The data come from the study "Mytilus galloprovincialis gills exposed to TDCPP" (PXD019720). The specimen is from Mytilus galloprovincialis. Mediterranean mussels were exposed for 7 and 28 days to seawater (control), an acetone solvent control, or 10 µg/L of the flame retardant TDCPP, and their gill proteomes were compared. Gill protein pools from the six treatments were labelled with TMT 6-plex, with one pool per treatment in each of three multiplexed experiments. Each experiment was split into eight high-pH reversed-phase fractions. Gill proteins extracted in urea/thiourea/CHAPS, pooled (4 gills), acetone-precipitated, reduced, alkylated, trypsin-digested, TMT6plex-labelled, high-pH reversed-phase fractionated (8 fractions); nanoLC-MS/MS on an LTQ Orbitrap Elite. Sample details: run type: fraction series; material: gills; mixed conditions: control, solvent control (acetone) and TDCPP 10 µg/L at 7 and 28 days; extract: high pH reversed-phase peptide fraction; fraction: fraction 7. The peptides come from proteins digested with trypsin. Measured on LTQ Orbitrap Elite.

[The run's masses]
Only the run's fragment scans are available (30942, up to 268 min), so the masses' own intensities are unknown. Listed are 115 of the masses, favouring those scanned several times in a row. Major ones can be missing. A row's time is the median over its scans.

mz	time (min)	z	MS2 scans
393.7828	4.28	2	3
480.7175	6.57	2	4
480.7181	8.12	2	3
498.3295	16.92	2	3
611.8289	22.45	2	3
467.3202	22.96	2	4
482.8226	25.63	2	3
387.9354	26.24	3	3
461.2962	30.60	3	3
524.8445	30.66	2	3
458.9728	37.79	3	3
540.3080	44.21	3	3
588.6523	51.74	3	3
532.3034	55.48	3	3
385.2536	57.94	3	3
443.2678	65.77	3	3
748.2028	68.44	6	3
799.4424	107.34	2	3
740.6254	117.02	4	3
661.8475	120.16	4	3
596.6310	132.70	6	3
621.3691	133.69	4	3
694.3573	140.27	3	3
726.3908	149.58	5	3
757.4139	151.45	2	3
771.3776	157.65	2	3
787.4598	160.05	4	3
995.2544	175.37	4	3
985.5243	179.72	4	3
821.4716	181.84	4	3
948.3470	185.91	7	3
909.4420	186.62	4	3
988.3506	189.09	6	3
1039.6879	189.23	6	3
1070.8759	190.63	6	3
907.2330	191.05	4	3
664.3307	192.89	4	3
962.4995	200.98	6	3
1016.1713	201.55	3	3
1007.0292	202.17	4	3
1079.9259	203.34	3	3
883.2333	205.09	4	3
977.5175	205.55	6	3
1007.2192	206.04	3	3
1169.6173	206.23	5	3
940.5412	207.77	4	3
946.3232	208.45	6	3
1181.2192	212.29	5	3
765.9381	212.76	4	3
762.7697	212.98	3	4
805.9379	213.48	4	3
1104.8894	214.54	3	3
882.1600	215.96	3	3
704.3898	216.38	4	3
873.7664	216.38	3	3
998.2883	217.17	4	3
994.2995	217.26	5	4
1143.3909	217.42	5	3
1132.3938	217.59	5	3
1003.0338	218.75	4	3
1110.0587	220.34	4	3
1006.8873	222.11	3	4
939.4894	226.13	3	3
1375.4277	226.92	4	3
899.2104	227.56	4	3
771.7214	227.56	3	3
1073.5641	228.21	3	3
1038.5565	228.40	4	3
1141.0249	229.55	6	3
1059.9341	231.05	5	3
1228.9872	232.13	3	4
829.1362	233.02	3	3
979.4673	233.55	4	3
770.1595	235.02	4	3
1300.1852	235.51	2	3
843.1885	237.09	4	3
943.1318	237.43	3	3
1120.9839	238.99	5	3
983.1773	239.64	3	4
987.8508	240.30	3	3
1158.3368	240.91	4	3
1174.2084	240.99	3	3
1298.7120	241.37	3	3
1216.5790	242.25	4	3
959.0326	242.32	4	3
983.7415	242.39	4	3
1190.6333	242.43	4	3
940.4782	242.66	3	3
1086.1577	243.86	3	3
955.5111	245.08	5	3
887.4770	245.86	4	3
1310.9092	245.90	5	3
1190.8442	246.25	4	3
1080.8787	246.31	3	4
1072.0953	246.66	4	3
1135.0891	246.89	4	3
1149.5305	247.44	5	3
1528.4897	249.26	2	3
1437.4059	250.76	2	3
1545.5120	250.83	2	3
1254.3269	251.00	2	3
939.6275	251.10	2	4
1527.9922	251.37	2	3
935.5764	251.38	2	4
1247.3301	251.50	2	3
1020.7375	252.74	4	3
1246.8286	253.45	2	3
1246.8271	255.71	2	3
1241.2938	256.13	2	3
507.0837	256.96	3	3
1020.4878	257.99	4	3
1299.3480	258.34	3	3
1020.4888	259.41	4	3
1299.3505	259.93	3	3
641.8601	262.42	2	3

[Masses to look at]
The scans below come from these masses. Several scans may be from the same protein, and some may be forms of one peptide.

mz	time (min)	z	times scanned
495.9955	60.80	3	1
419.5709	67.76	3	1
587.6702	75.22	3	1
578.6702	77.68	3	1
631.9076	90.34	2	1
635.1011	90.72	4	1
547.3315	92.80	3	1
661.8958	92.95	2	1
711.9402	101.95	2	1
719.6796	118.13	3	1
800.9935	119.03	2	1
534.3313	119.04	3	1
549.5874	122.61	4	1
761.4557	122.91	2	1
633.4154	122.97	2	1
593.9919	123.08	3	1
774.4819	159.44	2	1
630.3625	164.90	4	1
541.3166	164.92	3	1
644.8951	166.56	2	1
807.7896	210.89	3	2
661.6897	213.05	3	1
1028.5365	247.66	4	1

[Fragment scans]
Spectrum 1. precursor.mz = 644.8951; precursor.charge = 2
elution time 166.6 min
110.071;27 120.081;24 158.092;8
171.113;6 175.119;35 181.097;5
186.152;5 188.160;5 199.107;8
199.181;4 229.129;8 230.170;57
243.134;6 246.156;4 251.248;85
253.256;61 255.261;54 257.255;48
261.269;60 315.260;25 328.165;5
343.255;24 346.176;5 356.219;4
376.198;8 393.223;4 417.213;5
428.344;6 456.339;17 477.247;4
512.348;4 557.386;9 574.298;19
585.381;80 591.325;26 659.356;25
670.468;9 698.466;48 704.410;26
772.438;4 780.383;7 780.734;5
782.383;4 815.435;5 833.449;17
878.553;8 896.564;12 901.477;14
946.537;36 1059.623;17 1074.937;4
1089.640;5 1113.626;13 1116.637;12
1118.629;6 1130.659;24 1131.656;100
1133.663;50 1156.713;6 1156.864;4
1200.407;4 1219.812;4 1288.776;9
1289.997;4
Identified fragments:
175.119	y(1) +R
246.156	y(2) +A
393.223	y(3) +F
591.325	y(5) +PT
704.410	y(6) +I
833.449	y(7) +E
946.537	y(8) +I
343.255	b(1) +(+229.16)-L
456.339	b(2) +I
585.381	b(3) +E
698.466	b(4) +I
896.564	b(6) +PT
158.092	y(1)-NH3
229.129	y(2)-NH3
376.198	y(3)-NH3
477.247	y(4)-NH3
574.298	y(5)-NH3
815.435	y(7)-H2O
878.553	b(6)-H2O
315.260	a(1)
428.344	a(2)
557.386	a(3)
670.468	a(4)
1288.776	prec
328.165	internal PTF-H2O
346.176	internal PTF
356.219	internal IEI
417.213	internal PTFA
120.081	Imm-F
230.170	cleaved tag
Interpretation: (+229.16)-LIEIPTFAR
Assignment confidence: very high

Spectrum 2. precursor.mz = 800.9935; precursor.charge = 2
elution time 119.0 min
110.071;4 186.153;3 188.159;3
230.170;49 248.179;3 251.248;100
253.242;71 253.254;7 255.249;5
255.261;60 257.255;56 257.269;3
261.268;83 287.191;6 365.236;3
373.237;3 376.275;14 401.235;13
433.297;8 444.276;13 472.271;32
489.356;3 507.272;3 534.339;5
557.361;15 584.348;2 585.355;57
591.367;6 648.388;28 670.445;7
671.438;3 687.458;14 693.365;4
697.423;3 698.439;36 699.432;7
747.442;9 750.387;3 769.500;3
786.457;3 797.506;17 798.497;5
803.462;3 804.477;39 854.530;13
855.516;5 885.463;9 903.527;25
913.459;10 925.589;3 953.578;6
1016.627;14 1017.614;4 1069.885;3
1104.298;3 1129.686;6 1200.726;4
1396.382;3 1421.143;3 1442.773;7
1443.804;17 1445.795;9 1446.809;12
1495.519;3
Identified fragments:
376.275	y(1) +K(+229.16)
433.297	y(2) +G
534.339	y(3) +T
591.367	y(4) +G
648.388	y(5) +G
804.477	y(7) +GV
1016.627	y(9) +LV
287.191	b(1) +(+229.16)-G
401.235	b(2) +N
472.271	b(3) +A
585.355	b(4) +L
698.439	b(5) +L
797.506	b(6) +V
854.530	b(7) +G
373.237	a(2)
444.276	a(3)
557.361	a(4)
670.445	a(5)
230.170	cleaved tag
Interpretation: (+229.16)-GNALLVGVGGTGK(+229.16)
Assignment confidence: very high

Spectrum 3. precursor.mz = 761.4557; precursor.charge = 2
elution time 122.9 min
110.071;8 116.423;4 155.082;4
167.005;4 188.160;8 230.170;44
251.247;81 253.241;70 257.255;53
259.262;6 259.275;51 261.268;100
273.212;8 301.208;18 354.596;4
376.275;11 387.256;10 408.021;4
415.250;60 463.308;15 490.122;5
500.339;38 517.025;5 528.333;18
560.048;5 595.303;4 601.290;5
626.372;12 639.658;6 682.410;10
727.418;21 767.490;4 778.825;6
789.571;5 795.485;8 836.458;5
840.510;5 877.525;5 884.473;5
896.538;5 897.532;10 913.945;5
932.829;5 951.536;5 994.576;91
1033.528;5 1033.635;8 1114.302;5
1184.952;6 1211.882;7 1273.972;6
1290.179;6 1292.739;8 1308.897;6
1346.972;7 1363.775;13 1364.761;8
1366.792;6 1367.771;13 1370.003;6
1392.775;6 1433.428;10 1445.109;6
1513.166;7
Identified fragments:
376.275	y(1) +K(+229.16)
463.308	y(2) +S
626.372	y(3) +Y
727.418	y(4) +T
840.510	y(5) +L
897.532	y(6) +G
994.576	y(7) +P
301.208	b(1) +(+229.16)-A
415.250	b(2) +N
528.333	b(3) +I
682.410	b(5) +PG
795.485	b(6) +L
896.538	b(7) +T
273.212	a(1)
387.256	a(2)
500.339	a(3)
230.170	cleaved tag
Interpretation: (+229.16)-ANIPGLTYSK(+229.16)
Assignment confidence: very high

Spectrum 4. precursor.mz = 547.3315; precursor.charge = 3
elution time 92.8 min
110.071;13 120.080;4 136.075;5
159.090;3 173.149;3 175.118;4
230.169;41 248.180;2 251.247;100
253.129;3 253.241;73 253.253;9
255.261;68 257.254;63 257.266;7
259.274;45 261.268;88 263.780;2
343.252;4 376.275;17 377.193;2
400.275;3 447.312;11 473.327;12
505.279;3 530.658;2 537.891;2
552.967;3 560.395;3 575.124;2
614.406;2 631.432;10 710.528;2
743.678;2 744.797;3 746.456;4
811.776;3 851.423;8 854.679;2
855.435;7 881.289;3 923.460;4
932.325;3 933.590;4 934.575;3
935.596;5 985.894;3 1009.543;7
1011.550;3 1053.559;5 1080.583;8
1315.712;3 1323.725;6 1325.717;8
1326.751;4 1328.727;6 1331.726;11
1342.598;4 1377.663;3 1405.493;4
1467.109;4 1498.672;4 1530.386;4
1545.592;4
Identified fragments:
376.275	y(1) +K(+229.16)
447.312	y(2) +A
560.395	y(3) +I
631.432	y(4) +A
746.456	y(5) +D
1053.559	y(7) +C(+57.02)F
1009.543	b(4)
505.279	b(4)^2+
1080.583	b(5) +A
614.406	y(4)-NH3
120.080	Imm-F
230.169	cleaved tag
Interpretation: (+229.16)-K(+229.16)C(+57.02)FDAIAK(+229.16)
Assignment confidence: high

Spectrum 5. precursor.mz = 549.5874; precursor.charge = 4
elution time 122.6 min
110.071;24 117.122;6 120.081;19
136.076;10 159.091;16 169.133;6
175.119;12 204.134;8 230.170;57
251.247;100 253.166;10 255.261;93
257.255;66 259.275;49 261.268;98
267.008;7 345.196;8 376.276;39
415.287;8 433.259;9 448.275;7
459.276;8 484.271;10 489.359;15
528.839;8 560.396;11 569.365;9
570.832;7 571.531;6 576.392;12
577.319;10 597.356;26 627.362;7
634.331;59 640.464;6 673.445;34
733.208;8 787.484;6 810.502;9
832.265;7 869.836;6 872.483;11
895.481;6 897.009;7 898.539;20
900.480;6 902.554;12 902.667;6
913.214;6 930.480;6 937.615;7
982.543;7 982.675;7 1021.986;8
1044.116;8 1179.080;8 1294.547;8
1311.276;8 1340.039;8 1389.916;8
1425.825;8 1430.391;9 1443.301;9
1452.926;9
Identified fragments:
376.276	y(1) +K(+229.16)
489.359	y(2) +L
576.392	y(3) +S
673.445	y(4) +P
787.484	y(5) +N
528.839	y(7)^2+ +LR
345.196	b(1) +(+229.16)-D
810.502	b(5)
484.271	b(2)-NH3
597.356	b(3)-NH3
230.170	cleaved tag
Interpretation: (+229.16)-DRLPVITDLRNPSLK(+229.16)
Assignment confidence: high

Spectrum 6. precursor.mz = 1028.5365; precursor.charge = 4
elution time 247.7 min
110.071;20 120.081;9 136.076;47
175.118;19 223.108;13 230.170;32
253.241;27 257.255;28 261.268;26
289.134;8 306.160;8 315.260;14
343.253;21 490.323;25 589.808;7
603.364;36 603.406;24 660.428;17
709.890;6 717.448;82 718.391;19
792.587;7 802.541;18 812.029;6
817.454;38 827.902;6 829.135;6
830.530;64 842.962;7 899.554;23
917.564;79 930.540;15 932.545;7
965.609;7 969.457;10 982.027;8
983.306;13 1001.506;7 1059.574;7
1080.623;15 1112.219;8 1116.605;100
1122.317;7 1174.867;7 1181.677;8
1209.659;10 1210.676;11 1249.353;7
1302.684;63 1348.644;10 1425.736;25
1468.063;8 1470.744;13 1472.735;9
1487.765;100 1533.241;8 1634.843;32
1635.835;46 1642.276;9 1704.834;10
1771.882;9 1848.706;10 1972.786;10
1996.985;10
Identified fragments:
175.118	y(1) +R
306.160	y(2) +M
603.364	y(5) +VVV
718.391	y(6) +D
817.454	y(7) +V
930.540	y(8) +I
1059.574	y(9) +E
1116.605	y(10) +G
1302.684	y(11) +W
1487.765	y(13) +GQ
1634.843	y(14) +F
1771.882	y(15) +H
343.253	b(1) +(+229.16)-L
490.323	b(2) +F
603.406	b(3) +I
660.428	b(4) +G
717.448	b(5) +G
830.530	b(6) +L
917.564	b(7) +S
1080.623	b(8) +Y
1209.659	b(9) +E
1425.736	b(11) +TD
289.134	y(2)-NH3
1470.744	y(13)-NH3
899.554	b(7)-H2O
315.260	a(1)
802.541	a(6)
1181.677	a(9)
110.071	Imm-H
120.081	Imm-F
136.076	Imm-Y
230.170	cleaved tag
1635.835	y(14) iso1
Interpretation: (+229.16)-LFIGGLSYETDEEGLK(+229.16)EHFGQWGEIVDVVVMR
Assignment confidence: very high

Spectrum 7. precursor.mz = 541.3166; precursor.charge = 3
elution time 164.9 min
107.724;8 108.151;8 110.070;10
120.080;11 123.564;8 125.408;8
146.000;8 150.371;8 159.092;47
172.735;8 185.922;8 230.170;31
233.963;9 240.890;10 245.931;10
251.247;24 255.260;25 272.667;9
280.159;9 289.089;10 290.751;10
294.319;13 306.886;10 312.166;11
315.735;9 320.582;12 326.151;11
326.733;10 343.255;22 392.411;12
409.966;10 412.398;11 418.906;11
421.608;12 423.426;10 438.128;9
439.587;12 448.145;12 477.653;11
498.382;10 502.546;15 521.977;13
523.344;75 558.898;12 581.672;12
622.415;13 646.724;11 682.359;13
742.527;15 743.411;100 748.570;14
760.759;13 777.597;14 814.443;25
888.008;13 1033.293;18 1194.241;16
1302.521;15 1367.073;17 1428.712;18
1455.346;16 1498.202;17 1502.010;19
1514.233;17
Identified fragments:
523.344	y(2) +FK(+229.16)
622.415	y(3) +V
343.255	b(1) +(+229.16)-I
743.411	b(5)
814.443	b(6) +A
120.080	Imm-F
159.092	Imm-W
230.170	cleaved tag
Interpretation: (+229.16)-IPSTDAWVFK(+229.16)
Assignment confidence: very high

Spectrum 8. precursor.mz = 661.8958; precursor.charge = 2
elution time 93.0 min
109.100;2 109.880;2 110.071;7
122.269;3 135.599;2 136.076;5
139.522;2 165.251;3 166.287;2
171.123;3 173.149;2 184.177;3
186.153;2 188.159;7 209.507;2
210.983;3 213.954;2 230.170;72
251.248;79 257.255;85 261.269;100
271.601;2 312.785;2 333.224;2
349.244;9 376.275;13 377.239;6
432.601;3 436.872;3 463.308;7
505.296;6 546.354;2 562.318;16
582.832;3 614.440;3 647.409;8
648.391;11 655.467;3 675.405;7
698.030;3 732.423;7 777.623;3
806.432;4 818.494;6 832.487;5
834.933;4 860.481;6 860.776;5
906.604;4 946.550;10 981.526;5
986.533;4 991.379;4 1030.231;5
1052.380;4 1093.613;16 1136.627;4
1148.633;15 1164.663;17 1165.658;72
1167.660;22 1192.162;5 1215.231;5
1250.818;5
Identified fragments:
376.275	y(1) +K(+229.16)
463.308	y(2) +S
648.391	y(4) +GQ
818.494	y(6) +GI
946.550	y(7) +Q
377.239	b(1) +(+229.16)-F
505.296	b(2) +Q
562.318	b(3) +G
675.405	b(4) +I
732.423	b(5) +G
860.481	b(6) +Q
349.244	a(1)
647.409	a(4)
832.487	a(6)
230.170	cleaved tag
Interpretation: (+229.16)-FQGIGQSK(+229.16)
Assignment confidence: high

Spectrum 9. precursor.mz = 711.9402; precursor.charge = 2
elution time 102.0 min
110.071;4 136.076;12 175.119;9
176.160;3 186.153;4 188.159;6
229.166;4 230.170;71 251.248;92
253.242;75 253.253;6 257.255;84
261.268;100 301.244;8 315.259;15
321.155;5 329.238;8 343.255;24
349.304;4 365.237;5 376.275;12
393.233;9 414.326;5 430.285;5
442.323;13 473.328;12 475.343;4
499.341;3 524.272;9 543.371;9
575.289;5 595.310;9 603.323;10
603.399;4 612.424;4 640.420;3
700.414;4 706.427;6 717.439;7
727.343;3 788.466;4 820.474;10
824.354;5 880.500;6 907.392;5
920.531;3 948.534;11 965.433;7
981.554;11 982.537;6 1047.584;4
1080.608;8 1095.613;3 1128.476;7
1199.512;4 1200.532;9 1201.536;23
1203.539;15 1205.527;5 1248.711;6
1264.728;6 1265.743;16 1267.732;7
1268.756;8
Identified fragments:
376.275	y(1) +K(+229.16)
475.343	y(2) +V
603.399	y(3) +Q
717.439	y(4) +N
880.500	y(5) +Y
981.554	y(6) +T
1080.608	y(7) +V
343.255	b(1) +(+229.16)-L
442.323	b(2) +V
543.371	b(3) +T
706.427	b(4) +Y
820.474	b(5) +N
948.534	b(6) +Q
1047.584	b(7) +V
700.414	y(4)-NH3
315.259	a(1)
414.326	a(2)
920.531	a(6)
136.076	Imm-Y
230.170	cleaved tag
Interpretation: (+229.16)-LVTYNQVK(+229.16)
Assignment confidence: very high

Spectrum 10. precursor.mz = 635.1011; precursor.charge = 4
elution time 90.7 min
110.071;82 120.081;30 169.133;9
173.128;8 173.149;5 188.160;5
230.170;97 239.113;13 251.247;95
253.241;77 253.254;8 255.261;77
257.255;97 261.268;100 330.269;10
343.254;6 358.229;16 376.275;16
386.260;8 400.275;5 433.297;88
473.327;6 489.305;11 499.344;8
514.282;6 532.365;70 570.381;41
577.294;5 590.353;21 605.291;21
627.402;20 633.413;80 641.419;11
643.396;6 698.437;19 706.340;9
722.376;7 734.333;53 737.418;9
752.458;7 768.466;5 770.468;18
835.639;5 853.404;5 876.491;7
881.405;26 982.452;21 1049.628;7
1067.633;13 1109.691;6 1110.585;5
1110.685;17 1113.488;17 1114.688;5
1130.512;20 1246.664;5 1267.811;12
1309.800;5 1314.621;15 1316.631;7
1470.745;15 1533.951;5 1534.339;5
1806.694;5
Identified fragments:
376.275	y(1) +K(+229.16)
433.297	y(2) +G
532.365	y(3) +V
633.413	y(4) +T
770.468	y(5) +H
1067.633	y(8) +PVT
358.229	b(1) +(+229.16)-Q
605.291	b(3) +SC(+57.02)
734.333	b(4) +E
881.405	b(5) +F
982.452	b(6) +T
1113.488	b(7) +M
1470.745	b(8) +K(+229.16)
752.458	y(5)-H2O
1049.628	y(8)-H2O
577.294	a(3)
706.340	a(4)
853.404	a(5)
590.353	internal TMK(+229.16)
737.418	internal FTMK(+229.16)
110.071	Imm-H
120.081	Imm-F
230.170	cleaved tag
Interpretation: (+229.16)-QSC(+57.02)EFTMK(+229.16)PVTHTVGK(+229.16)
Assignment confidence: very high

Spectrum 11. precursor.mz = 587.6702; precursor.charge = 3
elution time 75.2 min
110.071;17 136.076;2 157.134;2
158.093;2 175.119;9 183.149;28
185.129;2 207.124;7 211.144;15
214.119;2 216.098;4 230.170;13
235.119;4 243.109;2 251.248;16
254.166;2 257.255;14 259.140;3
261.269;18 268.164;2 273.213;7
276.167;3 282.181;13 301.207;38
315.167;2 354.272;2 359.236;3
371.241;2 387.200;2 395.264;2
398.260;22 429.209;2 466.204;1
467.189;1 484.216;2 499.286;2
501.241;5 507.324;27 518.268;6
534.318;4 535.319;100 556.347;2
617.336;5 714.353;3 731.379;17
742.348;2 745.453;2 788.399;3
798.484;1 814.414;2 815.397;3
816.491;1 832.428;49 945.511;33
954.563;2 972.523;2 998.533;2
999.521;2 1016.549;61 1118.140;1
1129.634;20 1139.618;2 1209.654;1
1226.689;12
Identified fragments:
175.119	y(1) +R
276.167	y(2) +T
518.268	y(4) +NQ
617.336	y(5) +V
731.379	y(6) +N
832.428	y(7) +T
945.511	y(8) +I
1016.549	y(9) +A
1129.634	y(10) +L
1226.689	y(11) +P
301.207	b(1) +(+229.16)-A
398.260	b(2) +P
535.319	b(3) +H
268.164	b(3)^2+
745.453	b(5) +PL
816.491	b(6) +A
158.093	y(1)-NH3
259.140	y(2)-NH3
387.200	y(3)-NH3
501.241	y(4)-NH3
714.353	y(6)-NH3
814.414	y(7)-H2O
815.397	y(7)-NH3
998.533	y(9)-H2O
999.521	y(9)-NH3
1209.654	y(11)-NH3
798.484	b(6)-H2O
273.213	a(1)
507.324	a(3)
157.134	internal LA-CO
183.149	internal PL-CO
185.129	internal LA
207.124	internal PH-CO
211.144	internal PL
214.119	internal NV
216.098	internal TN
235.119	internal PH
243.109	internal NQ
282.181	internal PLA
315.167	internal TNV
395.264	internal PLAI
429.209	internal TNVN
110.071	Imm-H
230.170	cleaved tag
Interpretation: (+229.16)-APHPLAITNVNQTR
Assignment confidence: very high

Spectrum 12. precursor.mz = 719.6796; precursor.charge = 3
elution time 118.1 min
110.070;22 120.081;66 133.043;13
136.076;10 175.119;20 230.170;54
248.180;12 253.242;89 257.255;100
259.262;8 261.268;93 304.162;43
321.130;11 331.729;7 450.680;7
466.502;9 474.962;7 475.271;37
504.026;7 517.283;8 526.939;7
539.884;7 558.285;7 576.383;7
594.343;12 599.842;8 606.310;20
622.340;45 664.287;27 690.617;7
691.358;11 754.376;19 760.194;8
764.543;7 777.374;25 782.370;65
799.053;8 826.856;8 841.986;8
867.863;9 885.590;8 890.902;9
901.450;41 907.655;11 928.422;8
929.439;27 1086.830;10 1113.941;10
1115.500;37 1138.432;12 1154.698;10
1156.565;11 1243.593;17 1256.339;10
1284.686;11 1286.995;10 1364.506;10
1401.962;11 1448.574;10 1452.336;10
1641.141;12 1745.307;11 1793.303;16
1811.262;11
Identified fragments:
175.119	y(1) +R
304.162	y(2) +E
664.287	y(6)
777.374	y(7) +L
1115.500	y(10) +NSH
475.271	b(3) +(+229.16)-GTS
622.340	b(4) +F
782.370	b(5) +C(+57.02)
929.439	b(6) +F
1156.565	b(8) +IN
1243.593	b(9) +S
594.343	a(4)
754.376	a(5)
110.070	Imm-H
120.081	Imm-F
133.043	Imm-C(cam)
230.170	cleaved tag
Interpretation: (+229.16)-GTSFC(+57.02)FINSHLTSGDER
Assignment confidence: very high

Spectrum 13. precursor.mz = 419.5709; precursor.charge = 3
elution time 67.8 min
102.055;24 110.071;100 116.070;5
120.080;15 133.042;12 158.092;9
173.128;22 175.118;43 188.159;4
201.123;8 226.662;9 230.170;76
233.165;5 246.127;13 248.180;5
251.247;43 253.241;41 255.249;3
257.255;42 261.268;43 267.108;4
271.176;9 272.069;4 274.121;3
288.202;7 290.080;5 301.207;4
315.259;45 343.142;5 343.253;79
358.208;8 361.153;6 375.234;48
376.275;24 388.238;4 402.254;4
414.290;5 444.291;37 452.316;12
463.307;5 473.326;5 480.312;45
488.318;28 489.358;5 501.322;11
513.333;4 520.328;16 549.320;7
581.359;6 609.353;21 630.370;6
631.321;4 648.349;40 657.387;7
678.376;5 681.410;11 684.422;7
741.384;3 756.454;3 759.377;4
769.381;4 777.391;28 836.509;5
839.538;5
Identified fragments:
175.118	y(1) +R
288.202	y(2) +I
375.234	y(3) +S
488.318	y(4) +I
648.349	y(5) +C(+57.02)
777.391	y(6) +E
343.253	b(1) +(+229.16)-I
480.312	b(2) +H
609.353	b(3) +E
769.381	b(4) +C(+57.02)
158.092	y(1)-NH3
271.176	y(2)-NH3
358.208	y(3)-NH3
631.321	y(5)-NH3
759.377	y(6)-H2O
315.259	a(1)
452.316	a(2)
581.359	a(3)
173.128	internal IS-CO
201.123	internal IS
246.127	internal C(+57.02)I-CO
267.108	internal HE
272.069	internal EC(+57.02)-H2O
274.121	internal C(+57.02)I
290.080	internal EC(+57.02)
343.142	internal C(+57.02)IS-H2O
361.153	internal C(+57.02)IS
102.055	Imm-E
110.071	Imm-H
133.042	Imm-C(cam)
230.170	cleaved tag
Interpretation: (+229.16)-IHEC(+57.02)ISIR
Assignment confidence: very high

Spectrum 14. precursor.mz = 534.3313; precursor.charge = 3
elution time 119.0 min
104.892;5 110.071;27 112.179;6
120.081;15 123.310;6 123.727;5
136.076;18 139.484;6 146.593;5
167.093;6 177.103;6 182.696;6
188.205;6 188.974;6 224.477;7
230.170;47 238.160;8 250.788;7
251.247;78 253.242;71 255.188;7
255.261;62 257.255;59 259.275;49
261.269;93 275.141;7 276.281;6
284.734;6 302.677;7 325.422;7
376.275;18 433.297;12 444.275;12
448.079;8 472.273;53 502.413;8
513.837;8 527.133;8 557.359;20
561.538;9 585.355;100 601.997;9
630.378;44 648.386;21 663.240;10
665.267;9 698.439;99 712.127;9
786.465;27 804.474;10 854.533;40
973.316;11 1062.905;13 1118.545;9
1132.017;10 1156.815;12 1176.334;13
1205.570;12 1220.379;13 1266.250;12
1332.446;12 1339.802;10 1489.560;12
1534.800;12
The same neutral mass as scan 2, in a different charge state and at about the same time. The peaks in common include scan 2's b(3), b(4), b(5), b(7), y(1), y(2), y(5) and y(7).
Identified fragments:
376.275	y(1) +K(+229.16)
433.297	y(2) +G
648.386	y(5) +GGT
804.474	y(7) +GV
472.273	b(3) +(+229.16)-GNA
585.355	b(4) +L
698.439	b(5) +L
854.533	b(7) +VG
630.378	y(5)-H2O
786.465	y(7)-H2O
444.275	a(3)
557.359	a(4)
230.170	cleaved tag
Interpretation: (+229.16)-GNALLVGVGGTGK(+229.16)
Assignment confidence: very high

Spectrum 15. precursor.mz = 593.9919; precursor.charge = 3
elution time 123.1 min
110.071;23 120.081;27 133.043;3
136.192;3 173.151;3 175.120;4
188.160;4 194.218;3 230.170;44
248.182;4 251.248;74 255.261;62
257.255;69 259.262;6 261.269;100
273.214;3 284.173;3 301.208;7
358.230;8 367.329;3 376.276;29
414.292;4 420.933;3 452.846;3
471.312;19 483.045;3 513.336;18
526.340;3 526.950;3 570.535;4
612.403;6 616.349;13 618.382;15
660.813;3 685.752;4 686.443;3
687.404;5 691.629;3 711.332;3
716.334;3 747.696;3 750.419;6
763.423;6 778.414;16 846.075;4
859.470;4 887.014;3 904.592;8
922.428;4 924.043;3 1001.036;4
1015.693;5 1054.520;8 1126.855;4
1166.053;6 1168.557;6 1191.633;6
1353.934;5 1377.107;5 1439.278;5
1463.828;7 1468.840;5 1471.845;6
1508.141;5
Identified fragments:
376.276	y(1) +K(+229.16)
513.336	y(2) +H
612.403	y(3) +V
358.230	b(1) +(+229.16)-Q
471.312	b(2) +I
618.382	b(3) +F
778.414	b(4) +C(+57.02)
1054.520	b(6) +FE
1168.557	b(7) +N
750.419	a(4)
110.071	Imm-H
120.081	Imm-F
133.043	Imm-C(cam)
230.170	cleaved tag
Interpretation: (+229.16)-QIFC(+57.02)FENVHK(+229.16)
Assignment confidence: very high

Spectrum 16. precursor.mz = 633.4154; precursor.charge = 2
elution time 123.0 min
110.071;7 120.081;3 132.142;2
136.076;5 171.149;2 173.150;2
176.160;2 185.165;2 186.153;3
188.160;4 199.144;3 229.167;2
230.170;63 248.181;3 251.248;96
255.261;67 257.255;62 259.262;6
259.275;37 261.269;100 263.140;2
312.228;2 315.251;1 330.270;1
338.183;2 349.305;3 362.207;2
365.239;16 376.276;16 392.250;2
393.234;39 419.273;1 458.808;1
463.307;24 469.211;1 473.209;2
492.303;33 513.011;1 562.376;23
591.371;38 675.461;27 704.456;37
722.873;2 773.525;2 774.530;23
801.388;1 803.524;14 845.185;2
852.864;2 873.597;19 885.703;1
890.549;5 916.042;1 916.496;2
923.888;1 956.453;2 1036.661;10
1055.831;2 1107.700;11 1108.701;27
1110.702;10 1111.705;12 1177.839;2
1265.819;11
Identified fragments:
376.276	y(1) +K(+229.16)
463.307	y(2) +S
562.376	y(3) +V
675.461	y(4) +L
774.530	y(5) +V
873.597	y(6) +V
393.234	b(1) +(+229.16)-Y
492.303	b(2) +V
591.371	b(3) +V
704.456	b(4) +L
803.524	b(5) +V
890.549	b(6) +S
365.239	a(1)
1265.819	prec
312.228	internal VVL
136.076	Imm-Y
230.170	cleaved tag
Interpretation: (+229.16)-YVVLVSK(+229.16)
Assignment confidence: high
Alternatives: (+229.16)-YVVIVSK(+229.16), very low
Mass alone cannot separate the I and L versions.

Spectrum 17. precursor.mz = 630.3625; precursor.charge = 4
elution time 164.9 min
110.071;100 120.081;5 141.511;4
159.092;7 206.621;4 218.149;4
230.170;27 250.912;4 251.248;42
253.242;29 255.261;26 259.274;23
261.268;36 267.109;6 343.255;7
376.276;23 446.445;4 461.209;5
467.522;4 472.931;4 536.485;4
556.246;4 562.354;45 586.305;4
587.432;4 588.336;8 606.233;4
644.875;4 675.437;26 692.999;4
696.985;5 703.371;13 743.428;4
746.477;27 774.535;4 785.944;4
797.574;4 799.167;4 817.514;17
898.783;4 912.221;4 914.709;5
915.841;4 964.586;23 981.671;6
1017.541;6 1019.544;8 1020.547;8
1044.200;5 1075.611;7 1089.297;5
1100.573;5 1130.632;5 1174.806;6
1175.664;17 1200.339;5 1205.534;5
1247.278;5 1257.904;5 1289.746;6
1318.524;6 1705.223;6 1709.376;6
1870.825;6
Identified fragments:
376.276	y(1) +K(+229.16)
562.354	y(2) +W
675.437	y(3) +L
746.477	y(4) +A
817.514	y(5) +A
964.586	y(6) +F
1175.664	b(7)
588.336	b(7)^2+
644.875	b(8)^2+ +I
1075.611	y(7)-H2O
267.109	internal HE
110.071	Imm-H
120.081	Imm-F
159.092	Imm-W
230.170	cleaved tag
Interpretation: (+229.16)-SK(+229.16)DGTIDIHEFAALWK(+229.16)
Assignment confidence: very high

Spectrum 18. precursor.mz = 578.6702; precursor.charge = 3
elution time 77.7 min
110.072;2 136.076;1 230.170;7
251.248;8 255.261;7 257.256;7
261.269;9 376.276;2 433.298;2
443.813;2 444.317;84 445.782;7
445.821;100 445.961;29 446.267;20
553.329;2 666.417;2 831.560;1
Identified fragments:
376.276	y(1) +K(+229.16)
433.298	y(2) +G
553.329	b(3) +(+229.16)-HSV
666.417	b(4) +L
110.072	Imm-H
136.076	Imm-Y
230.170	cleaved tag
Interpretation: (+229.16)-HSVLYTGGTGVGK(+229.16)
Assignment confidence: high

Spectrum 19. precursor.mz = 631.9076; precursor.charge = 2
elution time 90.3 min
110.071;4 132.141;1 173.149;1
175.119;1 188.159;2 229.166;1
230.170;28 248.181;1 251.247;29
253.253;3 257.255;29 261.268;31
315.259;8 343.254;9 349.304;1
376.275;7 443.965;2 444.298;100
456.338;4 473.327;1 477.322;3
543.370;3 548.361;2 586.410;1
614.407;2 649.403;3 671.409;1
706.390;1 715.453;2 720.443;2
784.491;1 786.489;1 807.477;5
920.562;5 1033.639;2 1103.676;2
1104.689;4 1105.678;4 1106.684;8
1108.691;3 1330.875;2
Identified fragments:
376.275	y(1) +K(+229.16)
477.322	y(2) +T
548.361	y(3) +A
649.403	y(4) +T
720.443	y(5) +A
807.477	y(6) +S
920.562	y(7) +I
343.254	b(1) +(+229.16)-I
456.338	b(2) +I
543.370	b(3) +S
614.407	b(4) +A
715.453	b(5) +T
786.489	b(6) +A
315.259	a(1)
586.410	a(4)
230.170	cleaved tag
Interpretation: (+229.16)-IISATATK(+229.16)
Assignment confidence: very high

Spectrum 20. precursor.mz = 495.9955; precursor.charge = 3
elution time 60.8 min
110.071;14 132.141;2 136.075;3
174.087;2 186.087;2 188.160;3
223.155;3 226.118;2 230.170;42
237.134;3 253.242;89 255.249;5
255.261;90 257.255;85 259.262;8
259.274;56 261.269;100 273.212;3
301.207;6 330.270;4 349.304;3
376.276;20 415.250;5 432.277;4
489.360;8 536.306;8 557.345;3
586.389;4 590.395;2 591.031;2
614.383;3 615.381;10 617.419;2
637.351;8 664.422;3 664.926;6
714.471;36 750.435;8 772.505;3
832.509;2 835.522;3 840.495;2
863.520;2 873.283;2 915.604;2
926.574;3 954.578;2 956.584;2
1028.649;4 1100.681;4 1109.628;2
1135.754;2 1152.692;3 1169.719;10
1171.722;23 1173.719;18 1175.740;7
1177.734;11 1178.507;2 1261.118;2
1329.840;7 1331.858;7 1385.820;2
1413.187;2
Identified fragments:
376.276	y(1) +K(+229.16)
489.360	y(2) +I
617.419	y(3) +Q
714.471	y(4) +P
301.207	b(1) +(+229.16)-A
415.250	b(2) +N
772.505	b(3) +K(+229.16)
273.212	a(1)
230.170	cleaved tag
Interpretation: (+229.16)-ANK(+229.16)PQIK(+229.16)
Assignment confidence: high

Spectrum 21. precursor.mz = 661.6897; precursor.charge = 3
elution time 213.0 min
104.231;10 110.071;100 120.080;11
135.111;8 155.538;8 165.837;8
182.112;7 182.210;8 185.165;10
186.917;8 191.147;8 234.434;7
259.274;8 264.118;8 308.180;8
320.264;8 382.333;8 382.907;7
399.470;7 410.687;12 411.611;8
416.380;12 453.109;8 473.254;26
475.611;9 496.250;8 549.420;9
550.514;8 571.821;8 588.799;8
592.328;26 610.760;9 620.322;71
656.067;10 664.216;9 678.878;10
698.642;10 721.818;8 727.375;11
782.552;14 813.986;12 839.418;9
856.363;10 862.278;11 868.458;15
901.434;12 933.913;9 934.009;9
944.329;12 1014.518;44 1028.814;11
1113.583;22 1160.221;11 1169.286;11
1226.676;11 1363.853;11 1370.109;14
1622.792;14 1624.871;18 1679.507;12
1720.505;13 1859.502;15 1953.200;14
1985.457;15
Identified fragments:
496.250	y(4)
901.434	y(7) +EYI
1014.518	y(8) +L
1113.583	y(9) +V
1226.676	y(10) +L
473.254	b(3) +(+229.16)-GDA
620.322	b(4) +F
592.328	a(4)
110.071	Imm-H
120.080	Imm-F
Interpretation: (+229.16)-GDAFHLVLEYIYTGR
Assignment confidence: very high

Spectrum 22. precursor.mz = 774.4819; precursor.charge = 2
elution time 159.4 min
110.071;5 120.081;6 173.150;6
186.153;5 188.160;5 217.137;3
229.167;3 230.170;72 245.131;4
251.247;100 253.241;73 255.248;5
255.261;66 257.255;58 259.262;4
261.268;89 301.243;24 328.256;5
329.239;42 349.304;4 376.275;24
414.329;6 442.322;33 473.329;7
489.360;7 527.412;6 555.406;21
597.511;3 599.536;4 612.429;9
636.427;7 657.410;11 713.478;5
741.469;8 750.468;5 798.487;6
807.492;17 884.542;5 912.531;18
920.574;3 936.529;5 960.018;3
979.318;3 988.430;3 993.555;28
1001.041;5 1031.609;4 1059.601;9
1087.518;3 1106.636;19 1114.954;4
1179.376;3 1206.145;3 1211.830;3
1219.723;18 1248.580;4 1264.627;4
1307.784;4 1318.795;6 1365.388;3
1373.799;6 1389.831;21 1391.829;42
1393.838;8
Identified fragments:
376.275	y(1) +K(+229.16)
489.360	y(2) +L
636.427	y(3) +F
750.468	y(4) +N
807.492	y(5) +G
936.529	y(6) +E
993.555	y(7) +G
1106.636	y(8) +L
1219.723	y(9) +L
329.239	b(1) +(+229.16)-V
442.322	b(2) +L
555.406	b(3) +L
612.429	b(4) +G
741.469	b(5) +E
798.487	b(6) +G
912.531	b(7) +N
1059.601	b(8) +F
301.243	a(1)
414.329	a(2)
527.412	a(3)
713.478	a(5)
884.542	a(7)
1031.609	a(8)
120.081	Imm-F
230.170	cleaved tag
Interpretation: (+229.16)-VLLGEGNFLK(+229.16)
Assignment confidence: very high

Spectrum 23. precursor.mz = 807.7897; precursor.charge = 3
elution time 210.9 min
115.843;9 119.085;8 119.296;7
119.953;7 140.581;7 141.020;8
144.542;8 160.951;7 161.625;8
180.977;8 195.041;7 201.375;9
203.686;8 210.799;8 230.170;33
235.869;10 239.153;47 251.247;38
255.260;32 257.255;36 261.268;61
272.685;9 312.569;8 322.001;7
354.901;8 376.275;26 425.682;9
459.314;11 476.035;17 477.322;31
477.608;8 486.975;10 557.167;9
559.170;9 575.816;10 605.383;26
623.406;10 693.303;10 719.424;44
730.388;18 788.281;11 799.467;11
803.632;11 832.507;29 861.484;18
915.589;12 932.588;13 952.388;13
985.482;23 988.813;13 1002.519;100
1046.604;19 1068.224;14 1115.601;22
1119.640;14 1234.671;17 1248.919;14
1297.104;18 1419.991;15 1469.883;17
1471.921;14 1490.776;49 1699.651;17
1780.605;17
Identified fragments:
376.275	y(1) +K(+229.16)
477.322	y(2) +T
605.383	y(3) +Q
719.424	y(4) +N
832.507	y(5) +L
1046.604	y(7) +DV
1002.519	b(7)
1115.601	b(8) +I
1490.776	b(11) +FLD
459.314	y(2)-H2O
230.170	cleaved tag
Interpretation: (+229.16)-RGPEAFDIFLDVLNQTK(+229.16)
Assignment confidence: very high

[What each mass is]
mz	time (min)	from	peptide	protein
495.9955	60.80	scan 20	(+229.16)-ANK(+229.16)PQIK(+229.16)	Large subunit ribosomal protein L23Ae (A0A8B6GGE1)
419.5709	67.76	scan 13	(+229.16)-IHEC(+57.02)ISIR	Eukaryotic translation initiation factor 3 subunit E (A0A8B6E095)
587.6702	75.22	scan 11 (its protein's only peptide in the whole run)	(+229.16)-APHPLAITNVNQTR	VWFA domain-containing protein (A0A8B6BS30) (rests on one peptide)
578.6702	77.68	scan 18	(+229.16)-HSVLYTGGTGVGK(+229.16)	Dynein heavy chain, axonemal (A0A8B6E1I1)
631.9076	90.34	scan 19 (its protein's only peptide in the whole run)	(+229.16)-IISATATK(+229.16)	Histidine decarboxylase (A0A8B6H683) (rests on one peptide)
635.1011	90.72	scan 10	(+229.16)-QSC(+57.02)EFTMK(+229.16)PVTHTVGK(+229.16)	Uncharacterized protein (A0A8B6HB26)
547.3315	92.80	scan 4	(+229.16)-K(+229.16)C(+57.02)FDAIAK(+229.16)	Dynein heavy chain, axonemal (A0A8B6E1I1)
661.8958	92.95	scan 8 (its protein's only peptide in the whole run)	(+229.16)-FQGIGQSK(+229.16)	Spermatid perinuclear RNA-binding protein (A0A8B6ERT9) (rests on one peptide)
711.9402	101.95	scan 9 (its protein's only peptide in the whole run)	(+229.16)-LVTYNQVK(+229.16)	Tryptophan--tRNA ligase, cytoplasmic (A0A8B6D767) (rests on one peptide)
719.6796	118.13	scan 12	(+229.16)-GTSFC(+57.02)FINSHLTSGDER	phosphatidylinositol-3,4,5-trisphosphate 5-phosphatase (A0A8B6HDW2)
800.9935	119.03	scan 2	(+229.16)-GNALLVGVGGTGK(+229.16)	Dynein heavy chain, axonemal (A0A8B6E1I1)
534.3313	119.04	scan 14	(+229.16)-GNALLVGVGGTGK(+229.16)	Dynein heavy chain, axonemal (A0A8B6E1I1)
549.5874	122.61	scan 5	(+229.16)-DRLPVITDLRNPSLK(+229.16)	Dynein heavy chain, axonemal (A0A8B6E1I1)
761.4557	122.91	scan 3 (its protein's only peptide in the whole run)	(+229.16)-ANIPGLTYSK(+229.16)	EF-hand domain-containing protein (A0A8B6FSS3) (rests on one peptide)
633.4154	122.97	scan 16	(+229.16)-YVVLVSK(+229.16)	alpha-L-fucosidase (A0A8B6C5K4)
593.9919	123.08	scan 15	(+229.16)-QIFC(+57.02)FENVHK(+229.16)	phosphatidylinositol-3,4,5-trisphosphate 5-phosphatase (A0A8B6HDW2)
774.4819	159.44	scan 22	(+229.16)-VLLGEGNFLK(+229.16)	Dynein heavy chain, axonemal (A0A8B6E1I1)
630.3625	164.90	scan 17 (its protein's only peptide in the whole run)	(+229.16)-SK(+229.16)DGTIDIHEFAALWK(+229.16)	Peflin (A0A8B6D0Y6) (rests on one peptide)
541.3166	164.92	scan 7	(+229.16)-IPSTDAWVFK(+229.16)	alpha-L-fucosidase (A0A8B6C5K4)
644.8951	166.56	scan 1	(+229.16)-LIEIPTFAR	a variant or close relative of Dynein heavy chain, axonemal (A0A8B6E1I1)
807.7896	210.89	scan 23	(+229.16)-RGPEAFDIFLDVLNQTK(+229.16)	Blast:Caspase-8 (A0A8B6F139)
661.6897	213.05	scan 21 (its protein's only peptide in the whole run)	(+229.16)-GDAFHLVLEYIYTGR	BTB domain-containing protein (A0A8B6GV78) (rests on one peptide)
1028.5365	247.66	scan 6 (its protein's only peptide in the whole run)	(+229.16)-LFIGGLSYETDEEGLK(+229.16)EHFGQWGEIVDVVVMR	Heterogeneous nuclear ribonucleoprotein A1/A3 (A0A8B6D100) (rests on one peptide)

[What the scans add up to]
- Scans 1, 2, 4, 5, 14, 18 and 22: 6 peptides of Dynein heavy chain, axonemal (MGAL_10B071738, A0A8B6E1I1) or of its close relatives.
- Scans 7 and 16: 2 peptides of alpha-L-fucosidase (MGAL_10B077546, A0A8B6C5K4). These scans cover residues 114-120 and 441-450 of its 456 residues.
- Scans 12 and 15: 2 peptides of phosphatidylinositol-3,4,5-trisphosphate 5-phosphatase (MGAL_10B061752, A0A8B6HDW2). These scans cover residues 433-442 and 595-611 of its 1039 residues.